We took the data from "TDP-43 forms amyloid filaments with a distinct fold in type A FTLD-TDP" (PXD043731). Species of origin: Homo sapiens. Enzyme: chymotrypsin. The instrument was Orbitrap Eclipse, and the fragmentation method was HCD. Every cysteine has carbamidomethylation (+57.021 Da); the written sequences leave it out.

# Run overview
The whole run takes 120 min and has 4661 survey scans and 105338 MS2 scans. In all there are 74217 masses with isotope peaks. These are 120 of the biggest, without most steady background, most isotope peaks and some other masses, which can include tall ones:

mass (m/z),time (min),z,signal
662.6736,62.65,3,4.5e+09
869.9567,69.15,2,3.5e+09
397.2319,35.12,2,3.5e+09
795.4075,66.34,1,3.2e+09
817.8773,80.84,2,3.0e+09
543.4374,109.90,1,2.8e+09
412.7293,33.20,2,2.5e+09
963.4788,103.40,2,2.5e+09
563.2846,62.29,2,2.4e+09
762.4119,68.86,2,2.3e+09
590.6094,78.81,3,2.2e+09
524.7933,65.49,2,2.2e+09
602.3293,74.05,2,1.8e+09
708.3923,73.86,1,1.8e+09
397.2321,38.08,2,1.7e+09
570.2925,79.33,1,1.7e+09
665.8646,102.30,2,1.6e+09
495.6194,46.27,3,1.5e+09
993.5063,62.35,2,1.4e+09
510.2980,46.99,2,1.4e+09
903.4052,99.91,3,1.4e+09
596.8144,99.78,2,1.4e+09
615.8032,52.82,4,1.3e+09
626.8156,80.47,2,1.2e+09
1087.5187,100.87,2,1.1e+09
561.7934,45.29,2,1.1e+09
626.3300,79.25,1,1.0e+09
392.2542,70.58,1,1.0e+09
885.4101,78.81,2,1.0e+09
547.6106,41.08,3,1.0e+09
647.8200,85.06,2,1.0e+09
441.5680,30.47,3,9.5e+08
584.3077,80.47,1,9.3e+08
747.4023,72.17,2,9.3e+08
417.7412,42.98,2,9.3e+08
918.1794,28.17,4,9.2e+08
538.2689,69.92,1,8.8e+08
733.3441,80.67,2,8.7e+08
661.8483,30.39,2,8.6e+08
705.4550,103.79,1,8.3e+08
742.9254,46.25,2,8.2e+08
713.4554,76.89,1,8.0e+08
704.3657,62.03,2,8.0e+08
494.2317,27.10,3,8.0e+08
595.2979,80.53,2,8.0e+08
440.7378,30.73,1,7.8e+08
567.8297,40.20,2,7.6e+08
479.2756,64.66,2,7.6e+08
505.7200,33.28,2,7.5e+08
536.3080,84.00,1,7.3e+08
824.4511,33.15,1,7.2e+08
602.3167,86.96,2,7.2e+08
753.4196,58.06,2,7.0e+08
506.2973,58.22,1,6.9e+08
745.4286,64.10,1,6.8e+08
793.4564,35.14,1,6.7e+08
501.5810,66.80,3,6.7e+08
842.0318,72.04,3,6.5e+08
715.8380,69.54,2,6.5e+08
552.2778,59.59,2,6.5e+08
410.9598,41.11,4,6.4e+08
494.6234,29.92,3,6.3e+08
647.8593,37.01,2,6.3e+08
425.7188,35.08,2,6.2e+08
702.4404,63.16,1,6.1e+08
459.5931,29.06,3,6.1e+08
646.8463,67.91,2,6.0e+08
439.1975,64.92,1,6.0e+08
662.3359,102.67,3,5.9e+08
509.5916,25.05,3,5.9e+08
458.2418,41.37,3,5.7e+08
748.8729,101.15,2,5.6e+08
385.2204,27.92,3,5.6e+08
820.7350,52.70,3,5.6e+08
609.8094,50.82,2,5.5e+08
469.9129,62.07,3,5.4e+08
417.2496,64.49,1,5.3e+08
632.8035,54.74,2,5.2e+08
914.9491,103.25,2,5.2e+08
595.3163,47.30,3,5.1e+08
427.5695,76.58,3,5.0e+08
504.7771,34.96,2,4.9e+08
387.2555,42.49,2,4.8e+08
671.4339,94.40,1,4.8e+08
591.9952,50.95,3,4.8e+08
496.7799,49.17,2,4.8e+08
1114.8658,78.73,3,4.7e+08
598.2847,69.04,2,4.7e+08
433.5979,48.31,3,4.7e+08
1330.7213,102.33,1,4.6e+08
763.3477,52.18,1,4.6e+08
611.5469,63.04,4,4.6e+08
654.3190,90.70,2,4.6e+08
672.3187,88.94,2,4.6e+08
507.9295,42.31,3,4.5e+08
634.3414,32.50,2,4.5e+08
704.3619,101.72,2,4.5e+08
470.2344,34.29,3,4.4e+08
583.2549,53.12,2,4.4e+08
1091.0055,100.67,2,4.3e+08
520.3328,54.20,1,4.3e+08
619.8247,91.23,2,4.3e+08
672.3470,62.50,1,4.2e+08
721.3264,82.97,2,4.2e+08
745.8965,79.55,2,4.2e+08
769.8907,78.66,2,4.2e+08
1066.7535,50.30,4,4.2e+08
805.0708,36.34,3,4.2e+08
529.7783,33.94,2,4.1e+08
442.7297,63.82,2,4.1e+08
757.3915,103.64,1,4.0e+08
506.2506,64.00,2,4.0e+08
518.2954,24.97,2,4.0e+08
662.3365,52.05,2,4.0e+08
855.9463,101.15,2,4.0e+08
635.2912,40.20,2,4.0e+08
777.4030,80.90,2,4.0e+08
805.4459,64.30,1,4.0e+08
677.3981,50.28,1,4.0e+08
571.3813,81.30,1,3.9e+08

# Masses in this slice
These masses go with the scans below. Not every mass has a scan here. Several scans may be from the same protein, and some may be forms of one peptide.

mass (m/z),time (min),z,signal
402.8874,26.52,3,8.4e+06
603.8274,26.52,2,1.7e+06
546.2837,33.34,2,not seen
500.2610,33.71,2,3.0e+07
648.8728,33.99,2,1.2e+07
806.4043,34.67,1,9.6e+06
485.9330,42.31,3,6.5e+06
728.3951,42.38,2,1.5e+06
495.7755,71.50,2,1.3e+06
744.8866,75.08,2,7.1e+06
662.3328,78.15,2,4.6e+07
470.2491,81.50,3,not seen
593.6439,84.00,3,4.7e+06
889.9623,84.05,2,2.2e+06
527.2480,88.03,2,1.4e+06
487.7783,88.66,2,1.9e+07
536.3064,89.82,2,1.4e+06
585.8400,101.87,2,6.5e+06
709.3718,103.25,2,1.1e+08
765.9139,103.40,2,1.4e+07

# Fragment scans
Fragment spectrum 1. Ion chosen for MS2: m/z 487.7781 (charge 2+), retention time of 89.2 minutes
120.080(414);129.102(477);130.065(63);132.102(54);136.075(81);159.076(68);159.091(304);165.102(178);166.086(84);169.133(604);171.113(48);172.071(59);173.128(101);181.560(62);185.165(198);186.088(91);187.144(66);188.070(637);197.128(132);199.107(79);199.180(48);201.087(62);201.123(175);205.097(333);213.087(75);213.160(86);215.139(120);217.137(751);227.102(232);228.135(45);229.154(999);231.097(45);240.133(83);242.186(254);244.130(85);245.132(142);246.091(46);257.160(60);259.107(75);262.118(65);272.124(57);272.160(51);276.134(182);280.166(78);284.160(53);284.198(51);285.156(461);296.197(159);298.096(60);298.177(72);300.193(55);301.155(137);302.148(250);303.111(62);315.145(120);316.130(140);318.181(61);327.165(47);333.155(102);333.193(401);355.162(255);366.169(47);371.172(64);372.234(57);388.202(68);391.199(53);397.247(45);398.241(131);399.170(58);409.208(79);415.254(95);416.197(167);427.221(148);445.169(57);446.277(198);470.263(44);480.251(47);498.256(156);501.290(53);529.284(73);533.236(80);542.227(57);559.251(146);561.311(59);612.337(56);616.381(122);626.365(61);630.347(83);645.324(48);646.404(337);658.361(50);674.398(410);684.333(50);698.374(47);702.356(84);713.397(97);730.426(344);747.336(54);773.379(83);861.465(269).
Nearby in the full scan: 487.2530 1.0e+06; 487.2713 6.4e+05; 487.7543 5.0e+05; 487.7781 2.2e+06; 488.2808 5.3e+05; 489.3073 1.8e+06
Likeliest peptide: IMNGIIKW
How sure: confident
From: Vesicle-fusing ATPase (NSF, P46459)
Matched peaks:
ion	m/z
W immonium	159.09
y1	205.10
a2	217.14
b2	245.13
internal-GII	284.20
internal-NGI	285.16
internal-MNG	303.11
y2	333.19
a4	388.20
internal-NGII	398.24
b4-17	399.17
b4	416.20
y3	446.28
a5	501.29
b5	529.28
y5	616.38
y6-17	713.40
y6	730.43
y7	861.47

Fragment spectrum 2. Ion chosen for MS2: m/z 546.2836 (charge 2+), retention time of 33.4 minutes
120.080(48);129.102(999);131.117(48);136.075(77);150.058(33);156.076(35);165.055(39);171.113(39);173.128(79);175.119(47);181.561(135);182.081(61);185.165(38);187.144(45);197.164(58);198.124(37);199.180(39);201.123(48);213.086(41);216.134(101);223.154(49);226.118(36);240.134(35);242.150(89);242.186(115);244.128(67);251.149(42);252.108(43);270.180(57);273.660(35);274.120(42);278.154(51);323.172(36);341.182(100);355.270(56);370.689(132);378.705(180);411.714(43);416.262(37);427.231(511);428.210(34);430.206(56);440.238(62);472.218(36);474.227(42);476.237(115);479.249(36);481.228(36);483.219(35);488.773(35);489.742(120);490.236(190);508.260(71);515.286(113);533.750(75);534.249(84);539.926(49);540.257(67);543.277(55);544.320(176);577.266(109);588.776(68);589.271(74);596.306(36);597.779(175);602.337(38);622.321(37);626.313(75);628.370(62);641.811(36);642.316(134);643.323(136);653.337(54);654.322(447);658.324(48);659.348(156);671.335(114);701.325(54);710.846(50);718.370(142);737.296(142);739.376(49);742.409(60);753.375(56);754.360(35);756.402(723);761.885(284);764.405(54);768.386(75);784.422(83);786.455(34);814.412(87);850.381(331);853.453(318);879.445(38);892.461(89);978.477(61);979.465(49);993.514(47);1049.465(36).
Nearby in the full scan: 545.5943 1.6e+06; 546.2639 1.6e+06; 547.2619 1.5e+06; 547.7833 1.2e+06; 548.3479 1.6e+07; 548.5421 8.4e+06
Likeliest peptide: IKICSPDKM
How sure: fairly confident
From: Vesicle-fusing ATPase (NSF, P46459)
Matched peaks:
ion	m/z
y1	150.06
b2	242.19
y2	278.15
b3	355.27
y4-18	472.22
y8-17^2+	481.23
y8^2+	489.74
y4	490.24
y5	577.27
b5	602.34
y6	737.30
b7	814.41
y7	850.38
y8	978.48

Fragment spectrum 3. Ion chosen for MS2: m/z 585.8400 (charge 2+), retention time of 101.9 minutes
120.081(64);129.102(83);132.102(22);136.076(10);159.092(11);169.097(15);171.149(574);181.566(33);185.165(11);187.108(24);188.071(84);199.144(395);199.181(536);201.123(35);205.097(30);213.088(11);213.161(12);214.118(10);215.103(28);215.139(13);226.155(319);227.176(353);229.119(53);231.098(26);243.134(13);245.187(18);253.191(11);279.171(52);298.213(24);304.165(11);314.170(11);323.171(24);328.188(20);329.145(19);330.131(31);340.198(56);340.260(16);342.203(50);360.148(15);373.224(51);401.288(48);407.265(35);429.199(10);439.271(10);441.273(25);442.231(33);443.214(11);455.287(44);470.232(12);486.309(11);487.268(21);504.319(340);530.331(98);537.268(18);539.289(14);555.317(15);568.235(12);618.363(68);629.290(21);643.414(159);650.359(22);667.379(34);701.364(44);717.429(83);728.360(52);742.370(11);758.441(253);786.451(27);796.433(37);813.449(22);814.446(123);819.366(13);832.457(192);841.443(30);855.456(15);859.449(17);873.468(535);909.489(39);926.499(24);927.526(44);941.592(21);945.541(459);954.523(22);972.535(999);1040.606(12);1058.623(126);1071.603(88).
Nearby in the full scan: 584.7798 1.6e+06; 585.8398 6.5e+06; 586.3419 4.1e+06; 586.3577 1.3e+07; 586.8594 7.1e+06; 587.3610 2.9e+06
Likeliest peptide: VVVDDIERLL
How sure: confident
From: Vesicle-fusing ATPase (NSF, P46459)
Matched peaks:
ion	m/z
y1	132.10
a2	171.15
internal-VD-28	187.11
b2	199.14
internal-DI-28	201.12
internal-VD	215.10
internal-IE-28	215.14
y2-18	227.18
internal-DI	229.12
internal-IE	243.13
y2	245.19
b3	298.21
internal-VVD	314.17
internal-VDD	330.13
y3	401.29
internal-VVDD	429.20
internal-VDDI	443.21
y4	530.33
y5	643.41
y6	758.44
y7-18	855.46
y7	873.47
b8	926.50
y8-18	954.52
y8	972.54
y9	1071.60

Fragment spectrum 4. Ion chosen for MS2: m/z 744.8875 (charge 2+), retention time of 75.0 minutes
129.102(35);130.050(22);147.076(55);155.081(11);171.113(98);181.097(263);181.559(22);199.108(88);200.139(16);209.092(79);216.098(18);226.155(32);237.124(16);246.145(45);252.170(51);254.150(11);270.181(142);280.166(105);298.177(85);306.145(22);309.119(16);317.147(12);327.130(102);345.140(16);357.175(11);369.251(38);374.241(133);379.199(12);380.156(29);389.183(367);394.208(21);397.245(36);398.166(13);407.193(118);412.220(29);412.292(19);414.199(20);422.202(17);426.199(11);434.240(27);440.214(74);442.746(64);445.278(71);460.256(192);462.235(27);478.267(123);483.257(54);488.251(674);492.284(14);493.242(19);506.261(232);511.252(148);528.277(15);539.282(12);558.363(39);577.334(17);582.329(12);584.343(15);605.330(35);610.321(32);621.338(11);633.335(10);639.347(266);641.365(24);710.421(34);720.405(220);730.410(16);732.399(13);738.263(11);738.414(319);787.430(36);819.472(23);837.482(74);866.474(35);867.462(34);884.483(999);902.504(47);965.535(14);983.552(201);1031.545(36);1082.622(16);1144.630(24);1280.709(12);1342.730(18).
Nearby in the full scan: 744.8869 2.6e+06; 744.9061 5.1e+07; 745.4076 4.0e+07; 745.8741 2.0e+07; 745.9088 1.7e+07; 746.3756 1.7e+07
Likeliest peptide: SGAELEGLVRAAQST
How sure: tentative
From: Vesicle-fusing ATPase (NSF, P46459), if the peptide is right
Matched peaks:
ion	m/z
b3	216.10
internal-GLV	270.18
y3-18	317.15
b4-18	327.13
b4	345.14
b5-18	440.21
y9-18^2+	442.75
y6	633.34
y7	732.40
y9	902.50
y10	1031.55
y11	1144.63

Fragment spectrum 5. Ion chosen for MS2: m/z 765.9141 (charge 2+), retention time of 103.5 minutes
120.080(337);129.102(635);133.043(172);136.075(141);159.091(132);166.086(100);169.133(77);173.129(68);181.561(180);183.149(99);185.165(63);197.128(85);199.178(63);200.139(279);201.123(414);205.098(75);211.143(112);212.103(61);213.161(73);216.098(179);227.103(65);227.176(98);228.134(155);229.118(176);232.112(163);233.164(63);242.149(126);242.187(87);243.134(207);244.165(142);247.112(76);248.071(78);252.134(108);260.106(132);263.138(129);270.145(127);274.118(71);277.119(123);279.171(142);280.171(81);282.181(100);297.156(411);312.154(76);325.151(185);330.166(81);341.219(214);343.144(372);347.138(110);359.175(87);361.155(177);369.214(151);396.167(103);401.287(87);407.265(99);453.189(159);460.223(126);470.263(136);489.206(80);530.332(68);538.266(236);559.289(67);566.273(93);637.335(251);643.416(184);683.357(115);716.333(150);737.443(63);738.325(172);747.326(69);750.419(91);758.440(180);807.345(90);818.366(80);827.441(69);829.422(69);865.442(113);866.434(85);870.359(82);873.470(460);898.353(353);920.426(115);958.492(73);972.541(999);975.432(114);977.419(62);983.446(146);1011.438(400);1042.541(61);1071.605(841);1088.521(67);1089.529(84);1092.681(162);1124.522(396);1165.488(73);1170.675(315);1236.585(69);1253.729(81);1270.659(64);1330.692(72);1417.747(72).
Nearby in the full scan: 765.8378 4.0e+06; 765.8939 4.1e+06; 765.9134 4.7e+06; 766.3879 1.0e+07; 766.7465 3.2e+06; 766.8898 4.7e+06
Compared with scan 3, this peptide measures about 360.15 Da heavier. Recurring here: that scan's y3, y4, y5, y6, y7, y8 and y9. Moved by the same mass: scan 3's b2 to 559.29 (b5 here).
Likeliest peptide: LSCVVVDDIERLL
How sure: confident
From: Vesicle-fusing ATPase (NSF, P46459)
Matched peaks:
ion	m/z
C(cam) immonium	133.04
a2	173.13
b2	201.12
y2-18	227.18
b3-18	343.14
internal-SCV	347.14
internal-CVV	359.18
b3	361.16
y3	401.29
b4	460.22
y4	530.33
b5	559.29
y5	643.42
y6	758.44
y7	873.47
y8	972.54
y9	1071.61
y10	1170.68
y11	1330.69
y12	1417.75

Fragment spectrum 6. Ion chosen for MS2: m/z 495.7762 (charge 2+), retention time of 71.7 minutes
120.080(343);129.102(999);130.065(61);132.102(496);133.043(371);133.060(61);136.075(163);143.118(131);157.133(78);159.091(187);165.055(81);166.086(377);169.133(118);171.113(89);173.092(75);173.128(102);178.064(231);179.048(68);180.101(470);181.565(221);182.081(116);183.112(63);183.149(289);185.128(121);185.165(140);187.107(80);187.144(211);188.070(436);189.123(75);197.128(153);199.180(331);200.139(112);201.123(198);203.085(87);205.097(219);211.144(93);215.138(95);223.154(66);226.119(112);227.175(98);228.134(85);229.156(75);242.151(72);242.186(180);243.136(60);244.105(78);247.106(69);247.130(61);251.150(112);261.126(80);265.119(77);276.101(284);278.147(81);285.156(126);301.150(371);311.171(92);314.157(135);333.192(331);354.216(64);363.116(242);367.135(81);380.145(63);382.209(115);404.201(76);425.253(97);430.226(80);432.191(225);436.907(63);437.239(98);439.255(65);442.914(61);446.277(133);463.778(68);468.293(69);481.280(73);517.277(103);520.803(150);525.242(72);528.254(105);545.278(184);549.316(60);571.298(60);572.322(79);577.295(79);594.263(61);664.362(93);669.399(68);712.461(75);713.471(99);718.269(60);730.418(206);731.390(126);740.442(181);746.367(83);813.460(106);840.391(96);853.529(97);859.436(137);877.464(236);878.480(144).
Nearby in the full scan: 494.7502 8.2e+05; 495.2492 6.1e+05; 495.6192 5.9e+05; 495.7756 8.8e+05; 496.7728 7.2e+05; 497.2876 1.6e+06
Relative to scan 1, this peptide measures about 16.00 Da heavier. The peaks in common include that scan's y1, y2, y3 and y6. Moved by the same mass: scan 1's b2 to 261.13, b4 to 432.19, b5 to 545.28, y7 to 877.46.
Likeliest peptide: IM[Oxidation]NGIIKW
How sure: fairly confident
From: Vesicle-fusing ATPase (NSF, P46459)
Matched peaks:
ion	m/z
W immonium	159.09
b2-64	197.13
y1	205.10
b2	261.13
b3-64	311.17
y2	333.19
b4	432.19
y3	446.28
parent-64^2+	463.78
b5-64	481.28
a5	517.28
b5-17	528.25
b5	545.28
y6	730.42
y7-64	813.46
y7	877.46

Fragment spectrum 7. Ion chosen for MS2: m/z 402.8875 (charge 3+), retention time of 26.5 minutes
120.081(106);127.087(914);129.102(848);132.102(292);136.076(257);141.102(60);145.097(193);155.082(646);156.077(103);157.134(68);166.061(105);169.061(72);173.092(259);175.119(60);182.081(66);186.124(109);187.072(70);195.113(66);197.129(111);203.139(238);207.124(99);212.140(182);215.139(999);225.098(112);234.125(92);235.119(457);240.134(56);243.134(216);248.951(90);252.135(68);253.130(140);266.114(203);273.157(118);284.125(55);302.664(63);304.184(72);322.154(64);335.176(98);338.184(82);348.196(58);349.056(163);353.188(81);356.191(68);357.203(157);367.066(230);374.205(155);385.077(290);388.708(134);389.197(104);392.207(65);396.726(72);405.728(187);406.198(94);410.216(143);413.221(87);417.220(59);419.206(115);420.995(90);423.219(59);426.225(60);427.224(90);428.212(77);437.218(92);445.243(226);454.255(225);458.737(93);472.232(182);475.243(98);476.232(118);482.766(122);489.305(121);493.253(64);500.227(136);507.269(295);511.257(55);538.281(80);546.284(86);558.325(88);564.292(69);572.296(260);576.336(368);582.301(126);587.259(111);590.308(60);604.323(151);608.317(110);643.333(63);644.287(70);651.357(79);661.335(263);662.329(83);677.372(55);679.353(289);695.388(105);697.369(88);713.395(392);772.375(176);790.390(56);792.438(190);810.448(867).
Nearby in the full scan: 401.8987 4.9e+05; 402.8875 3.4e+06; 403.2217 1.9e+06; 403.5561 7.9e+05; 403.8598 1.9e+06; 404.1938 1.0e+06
Likeliest peptide: LEGPPHSGKTAL
How sure: confident
From: Vesicle-fusing ATPase (NSF, P46459)
Matched peaks:
ion	m/z
y1	132.10
y2	203.14
a2	215.14
b2	243.13
internal-GPP	252.14
internal-EGP-18	266.11
internal-SGK	273.16
internal-EGP	284.13
y3	304.18
internal-PHS	322.15
y7-18^2+	348.20
y7^2+	357.20
internal-SGKT	374.21
internal-GPPH	389.20
y8-18^2+	396.73
y8^2+	405.73
internal-HSGK	410.22
internal-PPHS	419.21
y9^2+	454.26
y10^2+	482.77
y5	489.31
internal-PHSGK	507.27
b11^2+	538.28
y6-18	558.33
y6	576.34
internal-PPHSGK	604.32
internal-PHSGKT	608.32
y7-18	695.39
y7	713.40
y8-18	792.44
y8	810.45

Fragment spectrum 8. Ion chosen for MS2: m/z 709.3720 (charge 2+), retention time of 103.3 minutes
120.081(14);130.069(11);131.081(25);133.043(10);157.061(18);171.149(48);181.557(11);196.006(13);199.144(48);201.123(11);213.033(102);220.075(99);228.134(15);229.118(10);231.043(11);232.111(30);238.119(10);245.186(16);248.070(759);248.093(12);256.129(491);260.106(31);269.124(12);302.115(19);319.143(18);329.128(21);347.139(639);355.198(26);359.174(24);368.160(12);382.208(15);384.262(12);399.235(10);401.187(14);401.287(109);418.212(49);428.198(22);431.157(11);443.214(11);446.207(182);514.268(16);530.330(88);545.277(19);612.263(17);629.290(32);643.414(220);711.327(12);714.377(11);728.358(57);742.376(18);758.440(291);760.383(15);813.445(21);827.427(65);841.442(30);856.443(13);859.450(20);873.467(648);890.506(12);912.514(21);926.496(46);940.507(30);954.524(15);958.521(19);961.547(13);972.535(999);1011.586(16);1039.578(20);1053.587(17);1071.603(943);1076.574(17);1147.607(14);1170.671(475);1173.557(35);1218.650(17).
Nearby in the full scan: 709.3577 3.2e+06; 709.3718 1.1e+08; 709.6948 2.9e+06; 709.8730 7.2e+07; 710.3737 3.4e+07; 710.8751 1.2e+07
Against scan 5, this peptide measures about 113.08 Da lighter. Recurring here: that scan's y3, y4, y5, y6, y7, y8, y9 and y10. Shifted by that mass: that scan's b3 to 248.07 (b2 here), b4 to 347.14 (b3 here), b5 to 446.21 (b4 here).
Likeliest peptide: SCVVVDDIERLL
How sure: confident
From: Vesicle-fusing ATPase (NSF, P46459)
Matched peaks:
ion	m/z
C(cam) immonium	133.04
internal-VV-28	171.15
internal-VV	199.14
internal-DI-28	201.12
a2	220.08
internal-DI	229.12
internal-CV-28	232.11
y2	245.19
b2	248.07
internal-CV	260.11
a3	319.14
b3-18	329.13
b3	347.14
internal-CVV	359.17
y3-17	384.26
internal-IER	399.24
y3	401.29
a4	418.21
b4-18	428.20
internal-VDDI	443.21
b4	446.21
y4	530.33
b5	545.28
y5	643.41
y6	758.44
y7-17	856.44
y7	873.47
y8-18	954.52
y8	972.54
y9-18	1053.59
y9	1071.60
y10	1170.67
b10	1173.56

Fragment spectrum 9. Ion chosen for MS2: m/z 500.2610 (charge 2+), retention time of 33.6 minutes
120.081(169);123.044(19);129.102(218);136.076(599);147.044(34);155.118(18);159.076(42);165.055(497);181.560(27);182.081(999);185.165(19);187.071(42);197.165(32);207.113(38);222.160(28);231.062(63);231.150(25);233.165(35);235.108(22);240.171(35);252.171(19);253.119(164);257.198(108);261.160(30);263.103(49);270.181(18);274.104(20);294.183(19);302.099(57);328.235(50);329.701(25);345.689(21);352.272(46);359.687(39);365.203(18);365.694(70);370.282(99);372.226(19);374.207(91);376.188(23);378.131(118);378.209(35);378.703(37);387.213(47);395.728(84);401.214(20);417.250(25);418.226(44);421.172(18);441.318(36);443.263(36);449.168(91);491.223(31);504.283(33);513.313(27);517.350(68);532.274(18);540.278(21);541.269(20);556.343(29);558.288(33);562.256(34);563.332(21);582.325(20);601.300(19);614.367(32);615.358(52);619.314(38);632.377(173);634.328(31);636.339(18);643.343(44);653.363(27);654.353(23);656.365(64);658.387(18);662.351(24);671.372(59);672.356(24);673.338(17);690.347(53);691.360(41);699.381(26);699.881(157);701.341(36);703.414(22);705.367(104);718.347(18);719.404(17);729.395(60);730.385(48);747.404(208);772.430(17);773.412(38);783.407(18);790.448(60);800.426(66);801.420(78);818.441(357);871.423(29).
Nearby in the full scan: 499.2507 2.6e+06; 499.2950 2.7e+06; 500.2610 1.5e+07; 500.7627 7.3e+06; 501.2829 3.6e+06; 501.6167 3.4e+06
Likeliest peptide: KKIFDDAY
How sure: confident
From: Vesicle-fusing ATPase (NSF, P46459)
Matched peaks:
ion	m/z
F immonium	120.08
Y immonium	136.08
internal-DA-28	159.08
y1	182.08
internal-DA	187.07
internal-DD	231.06
internal-IF-28	233.17
y2-18	235.11
b2-17	240.17
y2	253.12
b2	257.20
internal-IF	261.16
internal-FD	263.10
internal-DDA	302.10
b3-18	352.27
b6-18^2+	365.20
b6-17^2+	365.69
b3	370.28
b6^2+	374.21
internal-IFD	376.19
internal-FDD	378.13
b7-17^2+	401.21
internal-FDDA	449.17
internal-KIFD	504.28
b4	517.35
b5-18	614.37
b5	632.38
b6-18	729.40
b6-17	730.39
b6	747.40
a7	790.45
b7-18	800.43
b7-17	801.42
b7	818.44
y7	871.42

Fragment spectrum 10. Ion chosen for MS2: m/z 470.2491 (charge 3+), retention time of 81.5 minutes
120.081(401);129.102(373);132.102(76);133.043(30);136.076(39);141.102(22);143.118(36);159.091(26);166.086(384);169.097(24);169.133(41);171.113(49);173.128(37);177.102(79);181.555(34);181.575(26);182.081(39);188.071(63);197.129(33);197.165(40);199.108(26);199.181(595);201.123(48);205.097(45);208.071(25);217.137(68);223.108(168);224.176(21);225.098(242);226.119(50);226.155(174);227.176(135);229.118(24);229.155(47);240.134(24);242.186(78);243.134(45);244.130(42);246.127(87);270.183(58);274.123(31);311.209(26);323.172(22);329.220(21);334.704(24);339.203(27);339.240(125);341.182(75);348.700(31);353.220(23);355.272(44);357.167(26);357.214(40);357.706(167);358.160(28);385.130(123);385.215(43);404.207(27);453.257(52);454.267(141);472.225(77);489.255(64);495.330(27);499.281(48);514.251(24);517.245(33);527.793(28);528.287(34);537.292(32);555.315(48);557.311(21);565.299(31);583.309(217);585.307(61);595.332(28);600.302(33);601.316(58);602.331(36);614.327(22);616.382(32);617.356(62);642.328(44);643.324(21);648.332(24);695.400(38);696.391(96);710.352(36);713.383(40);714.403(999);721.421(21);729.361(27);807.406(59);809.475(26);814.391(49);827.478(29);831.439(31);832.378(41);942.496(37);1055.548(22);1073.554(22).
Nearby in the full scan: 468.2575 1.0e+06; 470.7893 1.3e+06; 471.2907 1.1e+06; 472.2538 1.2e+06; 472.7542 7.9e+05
Against scan 2, the neutral mass is about 317.17 Da heavier. Recurring here: that scan's b2, b3 and b5. Moved by the same mass, divided by the ion's charge: that scan's y2 to 595.33 (y5 here), y4 to 807.41 (y7 here), y8^2+ to 648.33 (y11^2+ here).
Likeliest peptide: IKICSPDKMIGF
How sure: confident
From: Vesicle-fusing ATPase (NSF, P46459)
Matched peaks:
ion	m/z
F immonium	120.08
C(cam) immonium	133.04
y1	166.09
b3-18^2+	169.13
y2-18	205.10
y2	223.11
b2-18	224.18
b2	242.19
b3	355.27
y7^2+	404.21
b5-17	585.31
y5	595.33
b5	602.33
y11^2+	648.33
y6	710.35
y7	807.41
b8	942.50
b9-18	1055.55
b9	1073.55

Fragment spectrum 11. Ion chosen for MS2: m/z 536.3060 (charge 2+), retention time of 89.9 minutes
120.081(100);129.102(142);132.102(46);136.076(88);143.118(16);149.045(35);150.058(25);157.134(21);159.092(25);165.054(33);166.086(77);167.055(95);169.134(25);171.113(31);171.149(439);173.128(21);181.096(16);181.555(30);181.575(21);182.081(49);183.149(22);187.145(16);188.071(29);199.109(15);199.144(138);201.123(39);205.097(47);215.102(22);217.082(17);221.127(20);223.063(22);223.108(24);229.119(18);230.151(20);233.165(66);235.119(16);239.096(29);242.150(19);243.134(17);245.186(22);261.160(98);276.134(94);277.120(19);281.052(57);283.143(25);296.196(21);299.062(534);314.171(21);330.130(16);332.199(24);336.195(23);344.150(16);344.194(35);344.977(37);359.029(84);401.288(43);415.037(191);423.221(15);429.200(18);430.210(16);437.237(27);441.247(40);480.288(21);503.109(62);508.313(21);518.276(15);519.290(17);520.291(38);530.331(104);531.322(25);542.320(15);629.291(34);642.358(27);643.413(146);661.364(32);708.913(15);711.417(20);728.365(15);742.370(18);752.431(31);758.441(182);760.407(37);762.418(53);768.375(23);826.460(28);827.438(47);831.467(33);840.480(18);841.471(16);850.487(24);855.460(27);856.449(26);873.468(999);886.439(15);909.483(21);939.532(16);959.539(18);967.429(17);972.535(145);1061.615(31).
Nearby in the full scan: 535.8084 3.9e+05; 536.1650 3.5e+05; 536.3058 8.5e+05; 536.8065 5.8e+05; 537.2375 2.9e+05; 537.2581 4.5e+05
Compared with scan 3, this peptide measures about 99.07 Da lighter. Shared peaks include that scan's y1, y2, y3, y4, y5, y6, y7 and y8.
Likeliest peptide: VVDDIERLL
How sure: confident
From: Vesicle-fusing ATPase (NSF, P46459)
Matched peaks:
ion	m/z
y1	132.10
a2	171.15
b2	199.14
internal-DI-28	201.12
internal-VD	215.10
internal-DI	229.12
internal-IE	243.13
y2	245.19
b3	314.17
internal-VDD	330.13
y3	401.29
b4	429.20
y7^2+	437.24
y4	530.33
y5	643.41
y6	758.44
y7-18	855.46
y7-17	856.45
y7	873.47
y8	972.54

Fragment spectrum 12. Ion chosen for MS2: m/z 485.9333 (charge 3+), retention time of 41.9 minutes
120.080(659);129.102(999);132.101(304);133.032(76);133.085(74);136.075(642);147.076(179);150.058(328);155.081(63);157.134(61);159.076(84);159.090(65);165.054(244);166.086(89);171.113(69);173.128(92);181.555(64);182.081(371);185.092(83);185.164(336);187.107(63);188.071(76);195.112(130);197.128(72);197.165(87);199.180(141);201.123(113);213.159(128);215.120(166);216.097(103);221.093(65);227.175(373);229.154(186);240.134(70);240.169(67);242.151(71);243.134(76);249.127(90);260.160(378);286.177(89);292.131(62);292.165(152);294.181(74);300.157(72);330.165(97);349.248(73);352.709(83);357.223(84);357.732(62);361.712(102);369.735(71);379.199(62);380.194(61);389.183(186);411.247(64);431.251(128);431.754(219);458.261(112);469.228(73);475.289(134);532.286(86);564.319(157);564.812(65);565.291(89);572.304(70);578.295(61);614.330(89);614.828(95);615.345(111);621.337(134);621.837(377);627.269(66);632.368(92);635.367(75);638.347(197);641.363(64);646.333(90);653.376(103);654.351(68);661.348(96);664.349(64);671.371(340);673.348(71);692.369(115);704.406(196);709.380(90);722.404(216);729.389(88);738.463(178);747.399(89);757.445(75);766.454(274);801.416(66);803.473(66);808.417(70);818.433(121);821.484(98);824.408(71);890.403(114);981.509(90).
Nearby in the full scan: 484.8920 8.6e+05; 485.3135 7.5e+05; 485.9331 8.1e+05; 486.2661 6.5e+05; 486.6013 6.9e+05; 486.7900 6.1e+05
Against scan 9, the neutral mass is about 456.27 Da heavier. Recurring here: scan 9's b5, b6 and b7. Shifted by that mass: that scan's y1 to 638.35 (y5 here), y2 to 709.38 (y6 here).
Likeliest peptide: KKIFDDAYKSQL
How sure: confident
From: Vesicle-fusing ATPase (NSF, P46459)
Matched peaks:
ion	m/z
F immonium	120.08
b2^2+	129.10
y1	132.10
Y immonium	136.08
b2-17	240.17
y2-17	243.13
y2	260.16
y3-17	330.17
y4-17	458.26
y4	475.29
b5-17	615.35
b5	632.37
y5	638.35
y11^2+	664.35
y6-17	692.37
y6	709.38
b6-18	729.39
b6	747.40
b7-17	801.42
b7	818.43
y7	824.41
b8	981.51

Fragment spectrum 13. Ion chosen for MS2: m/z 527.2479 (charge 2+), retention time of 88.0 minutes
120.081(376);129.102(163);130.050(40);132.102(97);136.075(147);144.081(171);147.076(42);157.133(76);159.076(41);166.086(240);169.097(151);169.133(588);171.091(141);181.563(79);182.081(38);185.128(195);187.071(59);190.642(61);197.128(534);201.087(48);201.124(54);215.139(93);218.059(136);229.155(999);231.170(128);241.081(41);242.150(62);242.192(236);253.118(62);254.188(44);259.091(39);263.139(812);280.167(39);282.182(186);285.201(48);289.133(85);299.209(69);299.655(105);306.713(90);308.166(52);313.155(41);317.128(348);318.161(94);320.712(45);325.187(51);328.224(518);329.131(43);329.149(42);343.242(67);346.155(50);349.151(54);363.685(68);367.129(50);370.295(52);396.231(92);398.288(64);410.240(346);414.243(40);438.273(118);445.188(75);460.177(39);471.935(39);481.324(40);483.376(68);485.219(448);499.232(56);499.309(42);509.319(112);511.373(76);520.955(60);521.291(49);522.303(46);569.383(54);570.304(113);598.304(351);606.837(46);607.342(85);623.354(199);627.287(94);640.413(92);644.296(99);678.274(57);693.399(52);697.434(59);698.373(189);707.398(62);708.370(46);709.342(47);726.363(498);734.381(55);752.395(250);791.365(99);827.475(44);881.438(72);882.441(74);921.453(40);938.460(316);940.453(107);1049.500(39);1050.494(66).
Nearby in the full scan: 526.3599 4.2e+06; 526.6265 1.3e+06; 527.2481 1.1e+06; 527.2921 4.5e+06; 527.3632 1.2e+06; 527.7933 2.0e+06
Likeliest peptide: IAEESNFPF
How sure: doubtful
From: Vesicle-fusing ATPase (NSF, P46459), if the peptide is right
Matched peaks:
ion	m/z
F immonium	120.08
a2	157.13
y1	166.09
b2	185.13
y2	263.14
b6	644.30
b7	791.37

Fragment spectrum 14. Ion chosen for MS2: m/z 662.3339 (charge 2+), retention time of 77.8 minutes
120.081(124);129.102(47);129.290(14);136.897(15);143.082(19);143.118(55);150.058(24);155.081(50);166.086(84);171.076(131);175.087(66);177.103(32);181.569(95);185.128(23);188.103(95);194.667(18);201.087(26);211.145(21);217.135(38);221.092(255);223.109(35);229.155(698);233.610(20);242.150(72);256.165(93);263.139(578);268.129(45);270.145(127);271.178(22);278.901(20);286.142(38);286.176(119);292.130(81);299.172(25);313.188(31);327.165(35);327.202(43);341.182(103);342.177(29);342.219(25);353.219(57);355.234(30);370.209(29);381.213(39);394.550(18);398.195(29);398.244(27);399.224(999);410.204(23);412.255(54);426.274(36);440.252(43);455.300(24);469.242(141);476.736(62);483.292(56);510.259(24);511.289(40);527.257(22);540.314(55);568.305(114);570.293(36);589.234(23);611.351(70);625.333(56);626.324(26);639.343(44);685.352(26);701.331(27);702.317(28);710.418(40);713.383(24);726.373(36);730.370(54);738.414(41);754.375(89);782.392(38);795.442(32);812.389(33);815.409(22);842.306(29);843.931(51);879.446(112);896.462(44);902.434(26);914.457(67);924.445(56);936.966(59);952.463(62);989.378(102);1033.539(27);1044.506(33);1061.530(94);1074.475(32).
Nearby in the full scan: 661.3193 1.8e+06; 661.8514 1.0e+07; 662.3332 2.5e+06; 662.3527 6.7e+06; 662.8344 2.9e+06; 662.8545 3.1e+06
Likeliest peptide: AAKIAEESNFPF
How sure: confident
From: Vesicle-fusing ATPase (NSF, P46459)
Matched peaks:
ion	m/z
F immonium	120.08
b2	143.08
y1	166.09
y2	263.14
b3	271.18
y3	410.20
b5	455.30
b7	713.38
b9	914.46
b10-17	1044.51
b10	1061.53

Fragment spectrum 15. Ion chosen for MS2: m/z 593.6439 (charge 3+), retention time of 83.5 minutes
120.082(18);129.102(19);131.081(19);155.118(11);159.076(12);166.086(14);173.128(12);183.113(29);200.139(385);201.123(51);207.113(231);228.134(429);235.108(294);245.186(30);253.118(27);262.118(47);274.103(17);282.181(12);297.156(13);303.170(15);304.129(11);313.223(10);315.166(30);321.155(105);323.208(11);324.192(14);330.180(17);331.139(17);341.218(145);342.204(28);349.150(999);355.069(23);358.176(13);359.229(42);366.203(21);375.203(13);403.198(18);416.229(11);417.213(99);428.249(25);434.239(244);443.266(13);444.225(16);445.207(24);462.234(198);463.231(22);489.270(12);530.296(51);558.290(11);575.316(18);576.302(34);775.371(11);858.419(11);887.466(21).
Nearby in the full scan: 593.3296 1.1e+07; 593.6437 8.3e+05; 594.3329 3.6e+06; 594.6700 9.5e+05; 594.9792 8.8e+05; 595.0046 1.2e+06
Likeliest peptide: SADVDIKELAVETKNF
How sure: fairly confident
From: Vesicle-fusing ATPase (NSF, P46459)
Matched peaks:
ion	m/z
F immonium	120.08
a2	131.08
b2	159.08
y1	166.09
y2-18	262.12
b3	274.10
b8	858.42

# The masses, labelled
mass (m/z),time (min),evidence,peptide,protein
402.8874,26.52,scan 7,LEGPPHSGKTAL,NSF
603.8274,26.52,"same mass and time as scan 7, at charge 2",LEGPPHSGKTAL,NSF
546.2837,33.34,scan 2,IKICSPDKM,NSF
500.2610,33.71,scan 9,KKIFDDAY,NSF
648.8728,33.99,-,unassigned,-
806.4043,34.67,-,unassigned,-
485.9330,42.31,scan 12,KKIFDDAYKSQL,NSF
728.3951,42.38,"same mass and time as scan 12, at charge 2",KKIFDDAYKSQL,NSF
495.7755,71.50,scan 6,IM[Oxidation]NGIIKW,NSF
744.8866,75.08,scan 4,SGAELEGLVRAAQST (uncertain),"NSF, if the peptide is right"
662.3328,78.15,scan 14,AAKIAEESNFPF,NSF
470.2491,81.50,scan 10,IKICSPDKMIGF,NSF
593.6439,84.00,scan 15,SADVDIKELAVETKNF,NSF
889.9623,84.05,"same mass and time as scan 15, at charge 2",SADVDIKELAVETKNF,NSF
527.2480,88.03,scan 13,IAEESNFPF (only a guess),"NSF, if the peptide is right"
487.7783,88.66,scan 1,IMNGIIKW,NSF
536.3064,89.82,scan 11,VVDDIERLL,NSF
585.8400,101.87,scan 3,VVVDDIERLL,NSF
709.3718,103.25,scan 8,SCVVVDDIERLL,NSF
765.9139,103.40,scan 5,LSCVVVDDIERLL,NSF

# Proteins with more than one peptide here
- Scans 1, 2, 3, 5, 6, 7, 8, 9, 10, 11, 12, 14 and 15: 12 peptides of Vesicle-fusing ATPase (NSF, P46459). These scans cover residues 421-436, 503-510, 541-576 and 586-609 of its 744 residues. Scans 4 and 13 may belong here too.